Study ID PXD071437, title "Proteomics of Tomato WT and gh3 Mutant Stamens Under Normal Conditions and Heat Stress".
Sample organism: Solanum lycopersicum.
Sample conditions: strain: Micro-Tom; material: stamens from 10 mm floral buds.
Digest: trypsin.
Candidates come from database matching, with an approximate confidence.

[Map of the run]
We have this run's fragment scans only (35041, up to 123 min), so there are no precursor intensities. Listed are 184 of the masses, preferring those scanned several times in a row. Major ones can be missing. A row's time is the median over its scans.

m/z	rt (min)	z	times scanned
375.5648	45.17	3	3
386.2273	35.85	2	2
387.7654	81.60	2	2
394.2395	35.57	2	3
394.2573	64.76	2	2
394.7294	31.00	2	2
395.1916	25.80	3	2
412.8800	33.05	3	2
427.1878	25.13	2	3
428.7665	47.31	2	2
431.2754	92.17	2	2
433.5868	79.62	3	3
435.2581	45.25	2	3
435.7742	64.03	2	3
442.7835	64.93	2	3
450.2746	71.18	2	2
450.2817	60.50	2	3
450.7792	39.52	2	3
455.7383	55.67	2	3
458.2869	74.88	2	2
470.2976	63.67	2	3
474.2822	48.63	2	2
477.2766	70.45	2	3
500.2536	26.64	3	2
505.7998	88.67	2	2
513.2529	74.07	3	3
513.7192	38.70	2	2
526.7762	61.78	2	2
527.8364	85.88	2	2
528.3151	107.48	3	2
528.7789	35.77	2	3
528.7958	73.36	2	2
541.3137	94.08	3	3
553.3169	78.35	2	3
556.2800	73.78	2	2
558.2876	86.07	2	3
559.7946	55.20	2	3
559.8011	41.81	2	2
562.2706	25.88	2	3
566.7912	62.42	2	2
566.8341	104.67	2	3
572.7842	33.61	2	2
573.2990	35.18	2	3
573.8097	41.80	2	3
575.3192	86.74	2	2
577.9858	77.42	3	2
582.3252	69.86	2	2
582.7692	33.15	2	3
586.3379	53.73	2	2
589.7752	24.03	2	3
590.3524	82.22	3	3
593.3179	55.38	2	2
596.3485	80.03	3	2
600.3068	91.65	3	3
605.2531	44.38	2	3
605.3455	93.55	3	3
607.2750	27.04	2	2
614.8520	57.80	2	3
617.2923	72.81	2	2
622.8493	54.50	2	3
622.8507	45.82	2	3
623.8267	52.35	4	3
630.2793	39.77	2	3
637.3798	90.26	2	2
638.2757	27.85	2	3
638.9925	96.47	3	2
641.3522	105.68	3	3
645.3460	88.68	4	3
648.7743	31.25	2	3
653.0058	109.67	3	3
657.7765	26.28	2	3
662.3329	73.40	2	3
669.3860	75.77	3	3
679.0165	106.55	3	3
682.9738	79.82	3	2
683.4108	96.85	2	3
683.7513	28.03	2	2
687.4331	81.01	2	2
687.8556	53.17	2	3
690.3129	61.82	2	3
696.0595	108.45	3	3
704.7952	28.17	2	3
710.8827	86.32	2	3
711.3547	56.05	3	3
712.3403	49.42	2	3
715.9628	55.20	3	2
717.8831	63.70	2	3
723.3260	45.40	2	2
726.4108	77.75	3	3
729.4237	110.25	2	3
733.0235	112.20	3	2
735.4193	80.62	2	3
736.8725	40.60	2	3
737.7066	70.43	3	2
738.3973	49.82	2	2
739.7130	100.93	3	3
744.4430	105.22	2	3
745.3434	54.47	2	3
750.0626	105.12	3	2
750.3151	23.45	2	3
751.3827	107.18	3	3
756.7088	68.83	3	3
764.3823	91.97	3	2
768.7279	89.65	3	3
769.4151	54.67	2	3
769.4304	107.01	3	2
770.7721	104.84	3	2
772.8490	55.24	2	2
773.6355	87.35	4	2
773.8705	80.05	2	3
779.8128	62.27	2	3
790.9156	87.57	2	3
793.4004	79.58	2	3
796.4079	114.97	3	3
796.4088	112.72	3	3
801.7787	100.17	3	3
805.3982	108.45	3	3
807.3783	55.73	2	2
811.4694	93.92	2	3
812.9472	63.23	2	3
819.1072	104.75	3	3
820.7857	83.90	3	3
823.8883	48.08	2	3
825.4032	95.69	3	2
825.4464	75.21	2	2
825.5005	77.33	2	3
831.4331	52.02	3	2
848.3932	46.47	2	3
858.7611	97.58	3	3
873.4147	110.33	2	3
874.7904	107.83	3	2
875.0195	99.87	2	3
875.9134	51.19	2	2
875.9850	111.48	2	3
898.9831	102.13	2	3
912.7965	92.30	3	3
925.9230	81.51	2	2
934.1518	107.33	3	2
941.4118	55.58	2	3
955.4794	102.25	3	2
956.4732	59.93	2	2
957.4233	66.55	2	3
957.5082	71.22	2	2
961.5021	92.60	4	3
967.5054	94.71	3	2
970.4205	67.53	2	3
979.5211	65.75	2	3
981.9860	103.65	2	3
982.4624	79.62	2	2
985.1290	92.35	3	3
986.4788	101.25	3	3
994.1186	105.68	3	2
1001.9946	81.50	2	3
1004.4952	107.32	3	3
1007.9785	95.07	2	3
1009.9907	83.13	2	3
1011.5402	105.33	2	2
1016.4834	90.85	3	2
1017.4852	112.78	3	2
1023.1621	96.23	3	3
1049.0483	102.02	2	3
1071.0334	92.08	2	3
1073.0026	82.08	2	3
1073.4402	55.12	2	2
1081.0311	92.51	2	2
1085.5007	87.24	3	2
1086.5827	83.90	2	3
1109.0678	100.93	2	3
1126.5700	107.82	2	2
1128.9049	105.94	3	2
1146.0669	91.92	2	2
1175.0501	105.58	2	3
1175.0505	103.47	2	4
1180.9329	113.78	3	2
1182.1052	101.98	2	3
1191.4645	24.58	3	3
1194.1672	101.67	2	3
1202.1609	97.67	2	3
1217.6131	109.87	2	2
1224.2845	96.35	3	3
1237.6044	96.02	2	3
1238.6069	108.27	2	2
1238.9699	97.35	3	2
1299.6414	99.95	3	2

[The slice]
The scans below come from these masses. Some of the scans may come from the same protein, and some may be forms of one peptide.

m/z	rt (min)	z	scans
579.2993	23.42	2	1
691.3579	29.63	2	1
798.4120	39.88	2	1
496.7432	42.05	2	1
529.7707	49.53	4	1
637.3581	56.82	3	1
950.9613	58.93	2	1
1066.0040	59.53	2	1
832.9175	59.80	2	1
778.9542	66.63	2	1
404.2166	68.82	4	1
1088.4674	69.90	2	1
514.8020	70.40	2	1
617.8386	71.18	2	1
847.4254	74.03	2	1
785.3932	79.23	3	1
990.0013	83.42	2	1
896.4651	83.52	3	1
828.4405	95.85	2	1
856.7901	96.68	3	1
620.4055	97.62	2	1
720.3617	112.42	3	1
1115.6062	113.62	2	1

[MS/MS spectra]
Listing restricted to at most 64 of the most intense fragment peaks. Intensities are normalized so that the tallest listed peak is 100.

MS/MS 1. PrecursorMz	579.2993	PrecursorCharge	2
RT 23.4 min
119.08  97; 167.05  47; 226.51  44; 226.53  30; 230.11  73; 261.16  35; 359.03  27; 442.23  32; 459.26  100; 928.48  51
Rank 1: TQNLQNPTNK
Probability correct: 90%
Source protein: DM2 domain-containing protein (LOC101253218, A0A3Q7HR54)
Explained peaks: y2 (261.16), y4 (459.26), y8 (928.48), b2 (230.11), y4-NH3 (442.23)

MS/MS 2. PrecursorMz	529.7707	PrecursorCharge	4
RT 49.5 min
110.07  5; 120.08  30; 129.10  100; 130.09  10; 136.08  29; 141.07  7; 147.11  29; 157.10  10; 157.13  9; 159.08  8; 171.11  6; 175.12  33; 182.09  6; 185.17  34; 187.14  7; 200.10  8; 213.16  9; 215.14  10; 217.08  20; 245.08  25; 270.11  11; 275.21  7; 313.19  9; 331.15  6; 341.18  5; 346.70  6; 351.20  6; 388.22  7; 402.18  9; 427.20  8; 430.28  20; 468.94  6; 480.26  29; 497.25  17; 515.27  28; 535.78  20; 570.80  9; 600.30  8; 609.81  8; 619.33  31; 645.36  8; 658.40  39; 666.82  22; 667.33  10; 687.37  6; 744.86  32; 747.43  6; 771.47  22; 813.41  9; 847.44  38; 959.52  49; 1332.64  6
Rank 1: QAIMAIGVDEEPDKDTQKK
Probability correct: 99%
Source protein: D-3-phosphoglycerate dehydrogenase (LOC101266918, A0A3Q7FY03)
Explained peaks: y1 (147.11), y2 (275.21), y6 (747.43), y8 (959.52), y8^2+ (480.26), y11 (1332.64), y11^2+ (666.82), y13^2+ (744.86), b2 (200.10), b3 (313.19), b5 (515.27), y1-H2O (129.10), y1-NH3 (130.09), y9-H2O^2+ (535.78), y10-H2O^2+ (600.30), b2-H2O (182.09), b4-NH3 (427.20), b5-H2O (497.25), int(PDK) (341.18)

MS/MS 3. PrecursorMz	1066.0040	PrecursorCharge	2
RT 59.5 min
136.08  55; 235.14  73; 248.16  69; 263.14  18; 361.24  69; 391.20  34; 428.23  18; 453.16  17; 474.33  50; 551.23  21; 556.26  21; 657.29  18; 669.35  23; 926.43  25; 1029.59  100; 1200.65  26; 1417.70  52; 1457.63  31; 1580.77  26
Rank 1: YVQC[Carbamidomethyl]YGC[Carbamidomethyl]GNPETEVIITK
Probability correct: 90%
Source protein: W2 domain-containing protein (A0A3Q7G5L4)
Explained peaks: y2 (248.16), y3 (361.24), y4 (474.33), y9 (1029.59), y11 (1200.65), y13 (1417.70), y14 (1580.77), b2 (263.14), b3 (391.20), b4 (551.23), y16-NH3^2+ (926.43), a2 (235.14), int(PETEV) (556.26), int(PETEVI) (669.35), imm. Y (136.08)

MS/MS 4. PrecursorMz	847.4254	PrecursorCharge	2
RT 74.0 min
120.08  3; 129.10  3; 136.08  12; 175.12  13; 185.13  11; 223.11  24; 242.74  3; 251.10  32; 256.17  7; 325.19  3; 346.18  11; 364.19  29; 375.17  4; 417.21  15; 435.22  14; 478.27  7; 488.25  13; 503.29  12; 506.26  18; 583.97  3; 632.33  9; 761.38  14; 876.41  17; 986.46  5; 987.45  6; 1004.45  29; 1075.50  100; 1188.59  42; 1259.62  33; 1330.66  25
Rank 1: SYLAAIAQDEESQLR
Probability correct: 99%
Source protein: W2 domain-containing protein (A0A3Q7G5L4)
Explained peaks: y1 (175.12), y4 (503.29), y5 (632.33), y6 (761.38), y7 (876.41), y8 (1004.45), y9 (1075.50), y10 (1188.59), y11 (1259.62), y12 (1330.66), b2 (251.10), b3 (364.19), b4 (435.22), b5 (506.26), y8-H2O (986.46), y8-NH3 (987.45), b3-H2O (346.18), b4-H2O (417.21), b5-H2O (488.25), a2 (223.11), a5 (478.27), int(LA) (185.13), int(LAA) (256.17), imm. Y (136.08)

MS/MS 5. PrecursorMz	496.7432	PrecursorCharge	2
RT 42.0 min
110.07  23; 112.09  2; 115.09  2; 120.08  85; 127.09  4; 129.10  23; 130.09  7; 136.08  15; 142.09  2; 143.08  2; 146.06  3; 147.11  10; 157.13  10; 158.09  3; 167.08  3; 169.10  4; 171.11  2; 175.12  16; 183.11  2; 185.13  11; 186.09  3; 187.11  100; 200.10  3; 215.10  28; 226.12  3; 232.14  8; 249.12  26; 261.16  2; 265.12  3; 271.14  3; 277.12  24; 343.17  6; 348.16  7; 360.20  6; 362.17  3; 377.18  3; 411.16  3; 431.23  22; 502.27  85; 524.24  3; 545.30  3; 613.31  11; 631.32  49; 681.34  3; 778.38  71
Rank 1: DVFEAAQGR
Probability correct: 99%
Source protein: D-3-phosphoglycerate dehydrogenase (LOC101266918, A0A3Q7FY03)
Explained peaks: y1 (175.12), y2 (232.14), y3 (360.20), y4 (431.23), y5 (502.27), y6 (631.32), y7 (778.38), b2 (215.10), b3 (362.17), y1-NH3 (158.09), y3-NH3 (343.17), y6-H2O (613.31), a2 (187.11), int(AA-CO) (115.09), int(AA) (143.08), int(AQ) (200.10), int(FE-CO) (249.12), int(AAQ) (271.14), int(FE) (277.12), int(FEA) (348.16), imm. R-NH3 (112.09), imm. F (120.08)

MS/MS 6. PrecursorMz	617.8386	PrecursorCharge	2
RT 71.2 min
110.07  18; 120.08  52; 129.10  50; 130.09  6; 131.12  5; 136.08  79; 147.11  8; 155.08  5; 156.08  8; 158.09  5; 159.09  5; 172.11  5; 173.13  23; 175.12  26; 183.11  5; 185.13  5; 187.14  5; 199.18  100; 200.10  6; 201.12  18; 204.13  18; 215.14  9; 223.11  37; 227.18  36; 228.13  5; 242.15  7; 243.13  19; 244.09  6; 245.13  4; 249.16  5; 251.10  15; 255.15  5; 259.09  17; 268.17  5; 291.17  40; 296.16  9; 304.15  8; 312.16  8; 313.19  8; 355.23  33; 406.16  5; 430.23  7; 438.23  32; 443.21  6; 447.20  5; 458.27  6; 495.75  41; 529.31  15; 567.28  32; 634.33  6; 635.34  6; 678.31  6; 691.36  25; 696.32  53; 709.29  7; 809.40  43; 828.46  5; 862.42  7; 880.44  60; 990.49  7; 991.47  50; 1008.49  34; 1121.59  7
Rank 1: LLQAIEEFSGK
Probability correct: 99%
Source protein: W2 domain-containing protein (A0A3Q7G5L4)
Explained peaks: y1 (147.11), y2 (204.13), y3 (291.17), y4 (438.23), y5 (567.28), y6 (696.32), y7 (809.40), y8 (880.44), y9 (1008.49), y10 (1121.59), b2 (227.18), b3 (355.23), y1-H2O (129.10), y1-NH3 (130.09), y6-H2O (678.31), y8-H2O (862.42), y9-H2O (990.49), y9-NH3 (991.47), y9-H2O^2+ (495.75), a2 (199.18), int(QA-CO) (172.11), int(AI) (185.13), int(QA) (200.10), int(IE-CO) (215.14), int(LQ) (242.15), int(IE) (243.13), int(EE) (259.09), int(LQA) (313.19), int(EEF) (406.16), int(AIEE) (443.21), imm. F (120.08)

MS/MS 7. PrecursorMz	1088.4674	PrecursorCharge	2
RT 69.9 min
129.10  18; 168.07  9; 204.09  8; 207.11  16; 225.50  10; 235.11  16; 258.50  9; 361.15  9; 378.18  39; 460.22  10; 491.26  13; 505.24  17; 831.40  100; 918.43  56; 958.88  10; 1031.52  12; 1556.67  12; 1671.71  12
Rank 1: SFGNVDC[Carbamidomethyl]SYDLSPQDLC[Carbamidomethyl]AK
Probability correct: 90%
Source protein: D-3-phosphoglycerate dehydrogenase (LOC101266918, A0A3Q7FY03)
Explained peaks: y3 (378.18), y4 (491.26), y7 (831.40), y8 (918.43), y9 (1031.52), y13 (1556.67), y14 (1671.71), b2 (235.11), b5 (505.24), y1-H2O (129.10), y3-NH3 (361.15), a2 (207.11)

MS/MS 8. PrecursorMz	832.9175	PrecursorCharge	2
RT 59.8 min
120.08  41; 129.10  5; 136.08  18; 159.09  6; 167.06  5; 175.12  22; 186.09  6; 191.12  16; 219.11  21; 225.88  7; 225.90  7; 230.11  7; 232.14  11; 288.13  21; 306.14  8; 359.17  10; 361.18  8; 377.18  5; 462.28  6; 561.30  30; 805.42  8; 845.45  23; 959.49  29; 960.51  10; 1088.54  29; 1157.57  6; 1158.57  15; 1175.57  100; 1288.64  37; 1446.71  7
Rank 1: FASALSENGNISIEGR
Probability correct: 99%
Source protein: D-3-phosphoglycerate dehydrogenase (LOC101266918, A0A3Q7FY03)
Explained peaks: y1 (175.12), y2 (232.14), y3 (361.18), y5 (561.30), y8 (845.45), y9 (959.49), y10 (1088.54), y11 (1175.57), y12 (1288.64), y14 (1446.71), b2 (219.11), b3 (306.14), b4 (377.18), y11-H2O (1157.57), b3-H2O (288.13), b4-H2O (359.17), a2 (191.12), int(ASA) (230.11), imm. F (120.08)

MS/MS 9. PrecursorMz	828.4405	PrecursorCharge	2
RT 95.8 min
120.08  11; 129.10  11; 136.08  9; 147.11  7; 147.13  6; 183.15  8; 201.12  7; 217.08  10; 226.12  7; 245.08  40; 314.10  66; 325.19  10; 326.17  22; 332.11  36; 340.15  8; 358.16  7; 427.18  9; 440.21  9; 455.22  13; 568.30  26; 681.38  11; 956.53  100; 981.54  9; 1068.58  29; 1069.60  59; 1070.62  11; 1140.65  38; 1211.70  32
Rank 1: DESIAALPIDELIEK
Probability correct: 99%
Source protein: Plasma membrane ATPase 1 (LHA1, P22180)
Explained peaks: y1 (147.11), y8 (956.53), y9 (1069.60), y10 (1140.65), y11 (1211.70), b2 (245.08), b3 (332.11), y1-H2O (129.10), b3-H2O (314.10), b4-H2O (427.18), a2 (217.08), int(SI) (201.12), int(PID) (326.17), int(IDE-H2O) (340.15), int(IDE) (358.16), int(PIDEL) (568.30), int(PIDELI) (681.38)

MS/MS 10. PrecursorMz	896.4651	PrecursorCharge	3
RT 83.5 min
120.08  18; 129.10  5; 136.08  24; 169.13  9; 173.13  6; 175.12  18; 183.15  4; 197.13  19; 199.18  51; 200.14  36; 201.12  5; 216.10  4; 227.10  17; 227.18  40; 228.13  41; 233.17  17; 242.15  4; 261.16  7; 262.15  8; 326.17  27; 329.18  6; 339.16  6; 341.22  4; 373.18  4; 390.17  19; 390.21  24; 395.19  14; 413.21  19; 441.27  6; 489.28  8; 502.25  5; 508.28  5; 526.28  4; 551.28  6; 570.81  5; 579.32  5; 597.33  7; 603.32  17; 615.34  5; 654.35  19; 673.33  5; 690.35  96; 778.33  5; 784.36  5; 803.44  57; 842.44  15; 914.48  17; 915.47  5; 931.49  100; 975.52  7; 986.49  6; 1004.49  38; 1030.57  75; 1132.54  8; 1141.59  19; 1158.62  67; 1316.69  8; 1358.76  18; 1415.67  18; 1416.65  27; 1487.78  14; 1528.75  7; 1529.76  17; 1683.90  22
Rank 1: IIVDSSPEYPVESIQVQISNVQSR
Probability correct: 99%
Source protein: D-3-phosphoglycerate dehydrogenase (LOC101266918, A0A3Q7FY03)
Explained peaks: y1 (175.12), y2 (262.15), y3 (390.21), y4 (489.28), y5 (603.32), y6 (690.35), y7 (803.44), y8 (931.49), y9 (1030.57), y10 (1158.62), y12 (1358.76), y13 (1487.78), y15 (1683.90), y15^2+ (842.44), b2 (227.18), b4 (441.27), b6 (615.34), b9 (1004.49), b14 (1529.76), y3-NH3 (373.18), y6-NH3 (673.33), y8-NH3 (914.48), y10-NH3 (1141.59), y10-H2O^2+ (570.81), y16-NH3^2+ (915.47), b6-H2O (597.33), b9-H2O (986.49), a2 (199.18), int(PV-CO) (169.13), int(SI-CO) (173.13), int(PV) (197.13), int(QV-CO) (200.14), int(SI) (201.12), int(QS) (216.10), int(PE) (227.10), int(QV) (228.13), int(IQ) (242.15), int(PVE) (326.17), int(SIQ) (329.18), int(IQV) (341.22), int(PEY) (390.17), int(PVES) (413.21), int(PVESI) (526.28), int(PVESIQ) (654.35), imm. Y (136.08)

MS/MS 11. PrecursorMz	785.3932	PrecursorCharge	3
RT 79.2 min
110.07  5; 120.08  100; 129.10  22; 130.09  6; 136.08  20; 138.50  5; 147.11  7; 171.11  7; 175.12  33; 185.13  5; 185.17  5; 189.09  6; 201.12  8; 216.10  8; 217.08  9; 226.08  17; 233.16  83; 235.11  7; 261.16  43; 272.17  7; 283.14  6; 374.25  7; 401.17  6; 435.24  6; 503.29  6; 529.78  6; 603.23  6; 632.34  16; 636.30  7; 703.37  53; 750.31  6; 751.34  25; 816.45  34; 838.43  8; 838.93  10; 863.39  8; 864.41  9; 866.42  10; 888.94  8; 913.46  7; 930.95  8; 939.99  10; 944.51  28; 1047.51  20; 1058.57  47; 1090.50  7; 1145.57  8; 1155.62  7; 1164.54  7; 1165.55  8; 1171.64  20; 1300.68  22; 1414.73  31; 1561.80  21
Rank 1: IFSETTNFNELNQLAEEAKR
Probability correct: 99%
Source protein: Plasma membrane ATPase 1 (LHA1, P22180)
Explained peaks: y1 (175.12), y3 (374.25), y4 (503.29), y5 (632.34), y6 (703.37), y7 (816.45), y8 (944.51), y9 (1058.57), y9^2+ (529.78), y10 (1171.64), y11 (1300.68), y12 (1414.73), y13 (1561.80), y14^2+ (838.43), y15^2+ (888.94), y18^2+ (1047.51), b2 (261.16), y16-NH3^2+ (930.95), a2 (233.16), int(LA) (185.13), int(SE-CO) (189.09), int(TN) (216.10), int(SE) (217.08), int(FS) (235.11), int(AEEA) (401.17), imm. F (120.08), y14^2+ 13C (838.93)

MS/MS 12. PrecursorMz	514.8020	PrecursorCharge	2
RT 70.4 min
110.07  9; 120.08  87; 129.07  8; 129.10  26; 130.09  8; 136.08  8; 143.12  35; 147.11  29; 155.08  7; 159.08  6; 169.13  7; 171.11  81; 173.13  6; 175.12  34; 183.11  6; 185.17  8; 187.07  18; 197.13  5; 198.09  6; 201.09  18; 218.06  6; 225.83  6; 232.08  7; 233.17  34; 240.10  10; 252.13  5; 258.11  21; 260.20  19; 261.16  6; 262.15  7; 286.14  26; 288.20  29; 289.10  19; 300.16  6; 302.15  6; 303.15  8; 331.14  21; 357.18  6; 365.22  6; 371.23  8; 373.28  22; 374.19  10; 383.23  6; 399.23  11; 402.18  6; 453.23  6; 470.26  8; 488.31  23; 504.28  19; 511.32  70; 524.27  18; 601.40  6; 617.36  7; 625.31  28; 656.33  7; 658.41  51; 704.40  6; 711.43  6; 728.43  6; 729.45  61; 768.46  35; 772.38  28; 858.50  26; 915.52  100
Rank 1: LGEAGLDLLK
Probability correct: 99%
Source protein: D-3-phosphoglycerate dehydrogenase (LOC101266918, A0A3Q7FY03)
Explained peaks: y1 (147.11), y2 (260.20), y3 (373.28), y4 (488.31), y5 (601.40), y6 (658.41), y7 (729.45), y7^2+ (365.22), y8 (858.50), y9 (915.52), b2 (171.11), b3 (300.16), b7 (656.33), y1-H2O (129.10), y1-NH3 (130.09), y7-H2O (711.43), a2 (143.12), int(GEA-H2O) (240.10), int(GEA) (258.11), int(GLD) (286.14), int(AGLD) (357.18), int(GLDL) (399.23)

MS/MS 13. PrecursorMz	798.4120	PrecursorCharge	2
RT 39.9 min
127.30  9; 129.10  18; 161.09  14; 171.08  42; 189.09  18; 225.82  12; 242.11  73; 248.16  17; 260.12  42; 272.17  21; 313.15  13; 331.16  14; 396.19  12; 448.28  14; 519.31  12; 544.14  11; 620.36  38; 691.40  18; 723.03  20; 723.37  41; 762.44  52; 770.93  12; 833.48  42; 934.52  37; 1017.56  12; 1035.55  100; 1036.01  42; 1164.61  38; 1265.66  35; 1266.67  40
Rank 1: TSAATETTAAATATVTK
Probability correct: 99%
Source protein: DM2 domain-containing protein (LOC101253218, A0A3Q7HR54)
Explained peaks: y2 (248.16), y4 (448.28), y5 (519.31), y6 (620.36), y7 (691.40), y8 (762.44), y9 (833.48), y10 (934.52), y11 (1035.55), y12 (1164.61), y13 (1265.66), b2 (189.09), b3 (260.12), b4 (331.16), y1-H2O (129.10), y11-H2O (1017.56), b2-H2O (171.08), b3-H2O (242.11), b4-H2O (313.15), a2 (161.09), y13 13C (1266.67)

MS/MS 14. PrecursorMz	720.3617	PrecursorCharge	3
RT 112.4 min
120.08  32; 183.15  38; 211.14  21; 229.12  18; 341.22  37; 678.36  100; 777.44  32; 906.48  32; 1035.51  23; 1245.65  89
Rank 1: ETVDLENIPIEEVFENLR
Probability correct: 90%
Source protein: Plasma membrane ATPase 1 (LHA1, P22180)
Explained peaks: y5 (678.36), y6 (777.44), y7 (906.48), y8 (1035.51), y10 (1245.65), int(IP-CO) (183.15), int(IP) (211.14), int(DL) (229.12), imm. F (120.08)

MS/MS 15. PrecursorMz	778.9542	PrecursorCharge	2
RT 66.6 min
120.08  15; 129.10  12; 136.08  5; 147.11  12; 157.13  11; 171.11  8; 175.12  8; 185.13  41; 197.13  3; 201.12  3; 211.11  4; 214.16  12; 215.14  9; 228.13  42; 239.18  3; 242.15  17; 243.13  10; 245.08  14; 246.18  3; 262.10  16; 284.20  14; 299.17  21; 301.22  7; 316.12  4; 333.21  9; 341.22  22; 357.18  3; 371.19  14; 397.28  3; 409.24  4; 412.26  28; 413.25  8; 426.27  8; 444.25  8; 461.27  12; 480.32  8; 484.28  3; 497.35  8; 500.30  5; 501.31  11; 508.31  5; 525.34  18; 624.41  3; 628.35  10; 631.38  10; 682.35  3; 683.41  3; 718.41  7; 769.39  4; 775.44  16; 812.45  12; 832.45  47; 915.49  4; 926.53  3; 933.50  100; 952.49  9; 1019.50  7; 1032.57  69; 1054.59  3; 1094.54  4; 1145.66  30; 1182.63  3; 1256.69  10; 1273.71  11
Rank 1: LAVQLVTGGSGIQSVK
Probability correct: 99%
Source protein: D-3-phosphoglycerate dehydrogenase (LOC101266918, A0A3Q7FY03)
Explained peaks: y1 (147.11), y2 (246.18), y3 (333.21), y4 (461.27), y6 (631.38), y7 (718.41), y8 (775.44), y9 (832.45), y10 (933.50), y11 (1032.57), y12 (1145.66), y13 (1273.71), b2 (185.13), b3 (284.20), b4 (412.26), b5 (525.34), b6 (624.41), b10 (926.53), y1-H2O (129.10), y4-NH3 (444.25), y10-H2O (915.49), y13-NH3 (1256.69), y13-H2O^2+ (628.35), b5-NH3 (508.31), a2 (157.13), a5 (497.35), int(AV) (171.11), int(VT) (201.12), int(QL-CO) (214.16), int(VQ) (228.13), int(QL) (242.15), int(AVQ) (299.17), int(VQL) (341.22)

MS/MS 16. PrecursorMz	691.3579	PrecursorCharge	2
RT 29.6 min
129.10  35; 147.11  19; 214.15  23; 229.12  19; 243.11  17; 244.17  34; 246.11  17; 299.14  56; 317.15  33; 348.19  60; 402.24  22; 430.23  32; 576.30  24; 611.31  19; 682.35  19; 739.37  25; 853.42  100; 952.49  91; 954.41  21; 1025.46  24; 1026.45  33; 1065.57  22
Rank 1: SGTALVNGAHETPK
Probability correct: 99%
Source protein: W2 domain-containing protein (A0A3Q7G5L4)
Explained peaks: y1 (147.11), y2 (244.17), y5 (611.31), y6 (682.35), y7 (739.37), y8 (853.42), y9 (952.49), y10 (1065.57), b3 (246.11), b4 (317.15), b5 (430.23), y1-H2O (129.10), b4-H2O (299.14), a5 (402.24)

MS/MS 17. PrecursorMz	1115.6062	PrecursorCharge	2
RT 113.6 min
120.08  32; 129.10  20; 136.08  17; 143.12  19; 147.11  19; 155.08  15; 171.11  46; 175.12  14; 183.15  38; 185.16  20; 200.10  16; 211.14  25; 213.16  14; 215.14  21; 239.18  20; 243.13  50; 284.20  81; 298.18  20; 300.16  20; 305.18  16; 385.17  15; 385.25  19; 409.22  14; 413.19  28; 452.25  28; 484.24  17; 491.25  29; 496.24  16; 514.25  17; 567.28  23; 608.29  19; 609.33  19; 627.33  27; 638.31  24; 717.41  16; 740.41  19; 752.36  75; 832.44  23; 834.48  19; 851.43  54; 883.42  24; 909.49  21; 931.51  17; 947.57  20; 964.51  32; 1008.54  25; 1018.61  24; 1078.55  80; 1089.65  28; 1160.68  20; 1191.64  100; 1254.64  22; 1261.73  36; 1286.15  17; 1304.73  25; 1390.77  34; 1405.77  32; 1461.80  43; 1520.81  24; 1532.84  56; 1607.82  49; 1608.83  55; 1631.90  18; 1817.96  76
Rank 1: GIIEPISDTIINLVNADFSAK
Probability correct: 99%
Source protein: D-3-phosphoglycerate dehydrogenase (LOC101266918, A0A3Q7FY03)
Explained peaks: y1 (147.11), y3 (305.18), y4 (452.25), y5 (567.28), y6 (638.31), y7 (752.36), y8 (851.43), y9 (964.51), y10 (1078.55), y11 (1191.64), y12 (1304.73), y13 (1405.77), y14 (1520.81), y15 (1607.82), y17 (1817.96), y17^2+ (909.49), b2 (171.11), b3 (284.20), y1-H2O (129.10), b14-NH3 (1461.80), a2 (143.12), int(PI-CO) (183.15), int(LV-CO) (185.16), int(PI) (211.14), int(LV) (213.16), int(TI) (215.14), int(IE) (243.13), int(PIS) (298.18), int(PISDT) (514.25), int(PISDTI) (627.33), imm. F (120.08), y15 13C (1608.83)

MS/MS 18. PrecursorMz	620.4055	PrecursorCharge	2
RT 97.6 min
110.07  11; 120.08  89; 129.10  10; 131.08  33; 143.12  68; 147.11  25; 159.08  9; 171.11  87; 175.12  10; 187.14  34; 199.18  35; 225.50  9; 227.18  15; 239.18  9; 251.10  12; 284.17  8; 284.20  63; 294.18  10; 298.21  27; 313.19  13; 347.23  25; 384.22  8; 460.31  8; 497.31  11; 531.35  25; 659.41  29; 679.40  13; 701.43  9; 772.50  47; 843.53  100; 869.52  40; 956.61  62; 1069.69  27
Rank 1: AVLLALQALSLK
Probability correct: 99%
Source protein: NAD(P)H dehydrogenase (quinone) (LOC101266071, A0A3Q7F6C7)
Explained peaks: y1 (147.11), y3 (347.23), y4 (460.31), y5 (531.35), y6 (659.41), y7 (772.50), y8 (843.53), y9 (956.61), y10 (1069.69), b2 (171.11), b3 (284.20), y1-H2O (129.10), a2 (143.12), int(LL-CO) (199.18), int(LL) (227.18), int(LLA) (298.21), int(ALQ) (313.19), int(ALQA) (384.22)

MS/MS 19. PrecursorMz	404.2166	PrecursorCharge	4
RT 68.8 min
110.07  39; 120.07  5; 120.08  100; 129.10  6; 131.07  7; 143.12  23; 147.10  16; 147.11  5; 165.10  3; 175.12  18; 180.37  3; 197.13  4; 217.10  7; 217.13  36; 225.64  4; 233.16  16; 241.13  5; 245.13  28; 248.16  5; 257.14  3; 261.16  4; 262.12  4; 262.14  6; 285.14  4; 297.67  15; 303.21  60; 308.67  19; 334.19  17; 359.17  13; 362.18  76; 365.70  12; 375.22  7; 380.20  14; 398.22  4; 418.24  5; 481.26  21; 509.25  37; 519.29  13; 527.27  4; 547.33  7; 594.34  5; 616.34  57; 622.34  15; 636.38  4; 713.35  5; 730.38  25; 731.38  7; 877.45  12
Rank 1: EIHFLPFNPTDKR
Probability correct: 99%
Source protein: Plasma membrane ATPase 1 (LHA1, P22180) (or a close relative)
Explained peaks: y1 (175.12), y2 (303.21), y3 (418.24), y4 (519.29), y5 (616.34), y5^2+ (308.67), y6 (730.38), y6^2+ (365.70), y7 (877.45), b3 (380.20), b4 (527.27), y6-NH3 (713.35), b3-H2O (362.18), b4-H2O (509.25), b5-H2O (622.34), int(PF-CO) (217.13), int(FL-CO) (233.16), int(PF) (245.13), int(HF-CO) (257.14), int(FL) (261.16), int(FN) (262.12), int(HF) (285.14), int(PFN) (359.17), imm. H (110.07), imm. F (120.08)

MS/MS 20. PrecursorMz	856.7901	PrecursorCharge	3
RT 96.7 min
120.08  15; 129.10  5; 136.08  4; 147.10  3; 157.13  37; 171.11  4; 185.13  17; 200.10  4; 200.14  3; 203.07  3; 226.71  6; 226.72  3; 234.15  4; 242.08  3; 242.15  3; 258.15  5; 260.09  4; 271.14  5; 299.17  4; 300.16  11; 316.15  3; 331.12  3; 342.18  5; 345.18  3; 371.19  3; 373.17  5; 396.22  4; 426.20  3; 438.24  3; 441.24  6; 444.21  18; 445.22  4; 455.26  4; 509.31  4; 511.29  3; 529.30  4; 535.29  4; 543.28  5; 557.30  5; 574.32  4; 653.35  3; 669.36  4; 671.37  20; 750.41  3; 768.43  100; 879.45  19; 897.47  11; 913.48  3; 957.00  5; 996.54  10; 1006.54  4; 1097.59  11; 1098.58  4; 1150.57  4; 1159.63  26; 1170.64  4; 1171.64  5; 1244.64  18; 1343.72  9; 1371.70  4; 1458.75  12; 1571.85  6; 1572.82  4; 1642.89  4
Rank 1: ALDSGIVAQAALDVFTVEPPPKDSK
Probability correct: 99%
Source protein: D-3-phosphoglycerate dehydrogenase (LOC101266918, A0A3Q7FY03)
Explained peaks: y2 (234.15), y5 (574.32), y6 (671.37), y7 (768.43), y8 (897.47), y9 (996.54), y10 (1097.59), y11 (1244.64), y12 (1343.72), y13 (1458.75), y14 (1571.85), y15 (1642.89), y18^2+ (957.00), y19^2+ (1006.54), b2 (185.13), b3 (300.16), b5 (444.21), b6 (557.30), b16 (1572.82), y1-H2O (129.10), y6-H2O (653.35), y7-H2O (750.41), y8-H2O (879.45), b5-H2O (426.20), a2 (157.13), a6 (529.30), int(GI) (171.11), int(AQ) (200.10), int(DS) (203.07), int(DSG-H2O) (242.08), int(SGI) (258.15), int(DSG) (260.09), int(AQA) (271.14), int(VAQ) (299.17), int(LDS) (316.15), int(AQAA) (342.18), int(AALD) (371.19), int(LDSG) (373.17), int(PPKD) (438.24), int(PPPKD) (535.29), imm. F (120.08)

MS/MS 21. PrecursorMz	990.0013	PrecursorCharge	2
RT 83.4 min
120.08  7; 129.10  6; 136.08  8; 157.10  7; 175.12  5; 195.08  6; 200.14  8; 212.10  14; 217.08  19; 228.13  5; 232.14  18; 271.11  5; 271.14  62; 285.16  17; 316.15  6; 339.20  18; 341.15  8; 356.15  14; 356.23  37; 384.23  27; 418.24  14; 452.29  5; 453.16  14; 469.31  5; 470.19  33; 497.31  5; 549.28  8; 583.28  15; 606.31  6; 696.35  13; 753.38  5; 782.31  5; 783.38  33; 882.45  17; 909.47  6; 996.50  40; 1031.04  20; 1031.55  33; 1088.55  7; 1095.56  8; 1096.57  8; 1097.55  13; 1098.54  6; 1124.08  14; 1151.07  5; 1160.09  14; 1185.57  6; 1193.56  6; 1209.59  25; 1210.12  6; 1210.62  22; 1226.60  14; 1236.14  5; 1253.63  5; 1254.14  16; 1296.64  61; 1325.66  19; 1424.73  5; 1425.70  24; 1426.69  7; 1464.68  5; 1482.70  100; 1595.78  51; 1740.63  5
Rank 1: VGNILGESNVNVSFMSVGR
Probability correct: 99%
Source protein: D-3-phosphoglycerate dehydrogenase (LOC101266918, A0A3Q7FY03)
Explained peaks: y1 (175.12), y2 (232.14), y4 (418.24), y5 (549.28), y6 (696.35), y7 (783.38), y8 (882.45), y9 (996.50), y10 (1095.56), y11 (1209.59), y12 (1296.64), y14 (1482.70), y15 (1595.78), b2 (157.10), b3 (271.14), b4 (384.23), b5 (497.31), b11 (1097.55), y14-H2O (1464.68), b8-NH3 (753.38), a2 (129.10), a4 (356.23), a5 (469.31), int(NI-CO) (200.14), int(ES) (217.08), int(NI) (228.13), int(GNI) (285.16), imm. F (120.08), y10 13C (1096.57)

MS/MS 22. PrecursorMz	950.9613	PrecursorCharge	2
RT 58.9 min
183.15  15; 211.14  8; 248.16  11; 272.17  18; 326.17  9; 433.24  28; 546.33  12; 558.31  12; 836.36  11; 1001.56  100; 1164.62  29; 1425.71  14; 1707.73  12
Rank 1: LGM[Oxidation]GTNM[Oxidation]YPSSALLGQTK
Probability correct: 90%
Source protein: Plasma membrane ATPase 1 (LHA1, P22180) (or a close relative)
Explained peaks: y2 (248.16), y4 (433.24), y5 (546.33), y10 (1001.56), y11 (1164.62), y13 (1425.71), b8-CH4SO (836.36)

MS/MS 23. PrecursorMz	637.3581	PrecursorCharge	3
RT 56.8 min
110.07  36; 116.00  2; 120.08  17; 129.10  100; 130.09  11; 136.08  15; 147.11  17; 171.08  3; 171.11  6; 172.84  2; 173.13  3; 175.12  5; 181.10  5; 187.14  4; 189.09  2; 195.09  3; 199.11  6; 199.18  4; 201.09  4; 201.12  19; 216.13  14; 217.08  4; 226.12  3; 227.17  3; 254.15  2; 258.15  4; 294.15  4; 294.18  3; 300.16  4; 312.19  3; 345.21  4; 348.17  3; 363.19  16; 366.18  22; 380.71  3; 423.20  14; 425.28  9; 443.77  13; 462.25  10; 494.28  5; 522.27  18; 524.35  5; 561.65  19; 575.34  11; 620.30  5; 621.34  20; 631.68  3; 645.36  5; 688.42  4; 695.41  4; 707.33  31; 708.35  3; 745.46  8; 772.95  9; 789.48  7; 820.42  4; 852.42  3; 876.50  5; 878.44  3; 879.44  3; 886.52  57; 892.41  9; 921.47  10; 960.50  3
Rank 1: DLHGVVSTSKPTILVSEK
Probability correct: 99%
Source protein: D-3-phosphoglycerate dehydrogenase (LOC101266918, A0A3Q7FY03)
Explained peaks: y1 (147.11), y3 (363.19), y4 (462.25), y5 (575.34), y6 (688.42), y7 (789.48), y8 (886.52), y8^2+ (443.77), y15^2+ (772.95), b3 (366.18), b4 (423.20), b5 (522.27), b6 (621.34), y1-H2O (129.10), y1-NH3 (130.09), y2-H2O (258.15), b3-H2O (348.17), b9-H2O (878.44), a2 (201.12), parent-NH3^3+ (631.68), int(ST-H2O) (171.08), int(PT-CO) (171.11), int(PT-H2O) (181.10), int(ST) (189.09), int(HG) (195.09), int(PT) (199.11), int(IL-CO) (199.18), int(SK) (216.13), int(SE) (217.08), int(IL) (227.17), int(HGV) (294.15), int(PTI-H2O) (294.18), int(PTI) (312.19), int(PTIL) (425.28), int(PTILV) (524.35), imm. H (110.07)
Further peaks fit a co-eluting peptide: DKLESGDFVTISTSQER (3+), giving y1 (175.12), y5 (620.30), y6 (707.33), y7 (820.42), b8 (892.41)

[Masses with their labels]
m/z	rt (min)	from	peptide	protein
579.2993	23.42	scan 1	TQNLQNPTNK	DM2 domain-containing protein (A0A3Q7HR54)
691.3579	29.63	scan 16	SGTALVNGAHETPK	W2 domain-containing protein (A0A3Q7G5L4)
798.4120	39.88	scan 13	TSAATETTAAATATVTK	DM2 domain-containing protein (A0A3Q7HR54)
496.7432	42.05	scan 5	DVFEAAQGR	D-3-phosphoglycerate dehydrogenase (A0A3Q7FY03)
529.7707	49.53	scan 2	QAIMAIGVDEEPDKDTQKK	D-3-phosphoglycerate dehydrogenase (A0A3Q7FY03)
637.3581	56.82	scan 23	DLHGVVSTSKPTILVSEK	D-3-phosphoglycerate dehydrogenase (A0A3Q7FY03)
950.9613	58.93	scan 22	LGM[Oxidation]GTNM[Oxidation]YPSSALLGQTK	LHA1 (or a close relative)
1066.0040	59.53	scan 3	YVQC[Carbamidomethyl]YGC[Carbamidomethyl]GNPETEVIITK	W2 domain-containing protein (A0A3Q7G5L4)
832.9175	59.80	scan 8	FASALSENGNISIEGR	D-3-phosphoglycerate dehydrogenase (A0A3Q7FY03)
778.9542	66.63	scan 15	LAVQLVTGGSGIQSVK	D-3-phosphoglycerate dehydrogenase (A0A3Q7FY03)
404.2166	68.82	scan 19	EIHFLPFNPTDKR	LHA1 (or a close relative)
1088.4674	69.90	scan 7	SFGNVDC[Carbamidomethyl]SYDLSPQDLC[Carbamidomethyl]AK	D-3-phosphoglycerate dehydrogenase (A0A3Q7FY03)
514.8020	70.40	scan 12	LGEAGLDLLK	D-3-phosphoglycerate dehydrogenase (A0A3Q7FY03)
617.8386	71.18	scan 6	LLQAIEEFSGK	W2 domain-containing protein (A0A3Q7G5L4)
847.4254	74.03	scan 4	SYLAAIAQDEESQLR	W2 domain-containing protein (A0A3Q7G5L4)
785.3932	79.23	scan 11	IFSETTNFNELNQLAEEAKR	LHA1
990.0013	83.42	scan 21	VGNILGESNVNVSFMSVGR	D-3-phosphoglycerate dehydrogenase (A0A3Q7FY03)
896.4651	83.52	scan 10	IIVDSSPEYPVESIQVQISNVQSR	D-3-phosphoglycerate dehydrogenase (A0A3Q7FY03)
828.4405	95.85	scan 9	DESIAALPIDELIEK	LHA1
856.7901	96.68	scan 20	ALDSGIVAQAALDVFTVEPPPKDSK	D-3-phosphoglycerate dehydrogenase (A0A3Q7FY03)
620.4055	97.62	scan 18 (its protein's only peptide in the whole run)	AVLLALQALSLK	NAD(P)H dehydrogenase (quinone) (A0A3Q7F6C7) (rests on one peptide)
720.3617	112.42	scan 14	ETVDLENIPIEEVFENLR	LHA1
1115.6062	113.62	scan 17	GIIEPISDTIINLVNADFSAK	D-3-phosphoglycerate dehydrogenase (A0A3Q7FY03)

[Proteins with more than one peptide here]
- Scans 1 and 13: 2 peptides of DM2 domain-containing protein (LOC101253218, A0A3Q7HR54). These scans cover residues 21-37 and 79-88 of its 124 residues.
- Scans 2, 5, 7, 8, 10, 12, 15, 17, 20, 21 and 23: 11 peptides of D-3-phosphoglycerate dehydrogenase (LOC101266918, A0A3Q7FY03). These scans cover residues 76-122, 140-148, 327-351, 422-437, 461-481, 492-531, 570-588 and 594-612 of its 627 residues.
- Scans 3, 4, 6 and 16: 4 peptides of W2 domain-containing protein (A0A3Q7G5L4). These scans cover residues 73-86, 98-115 and 353-378 of its 854 residues.
- Scans 9, 11, 14, 19 and 22: 5 peptides of Plasma membrane ATPase 1 (LHA1, P22180). These scans cover residues 14-31, 398-410, 529-561 and 900-919 of its 956 residues. 2 of the peptides could also come from a close relative.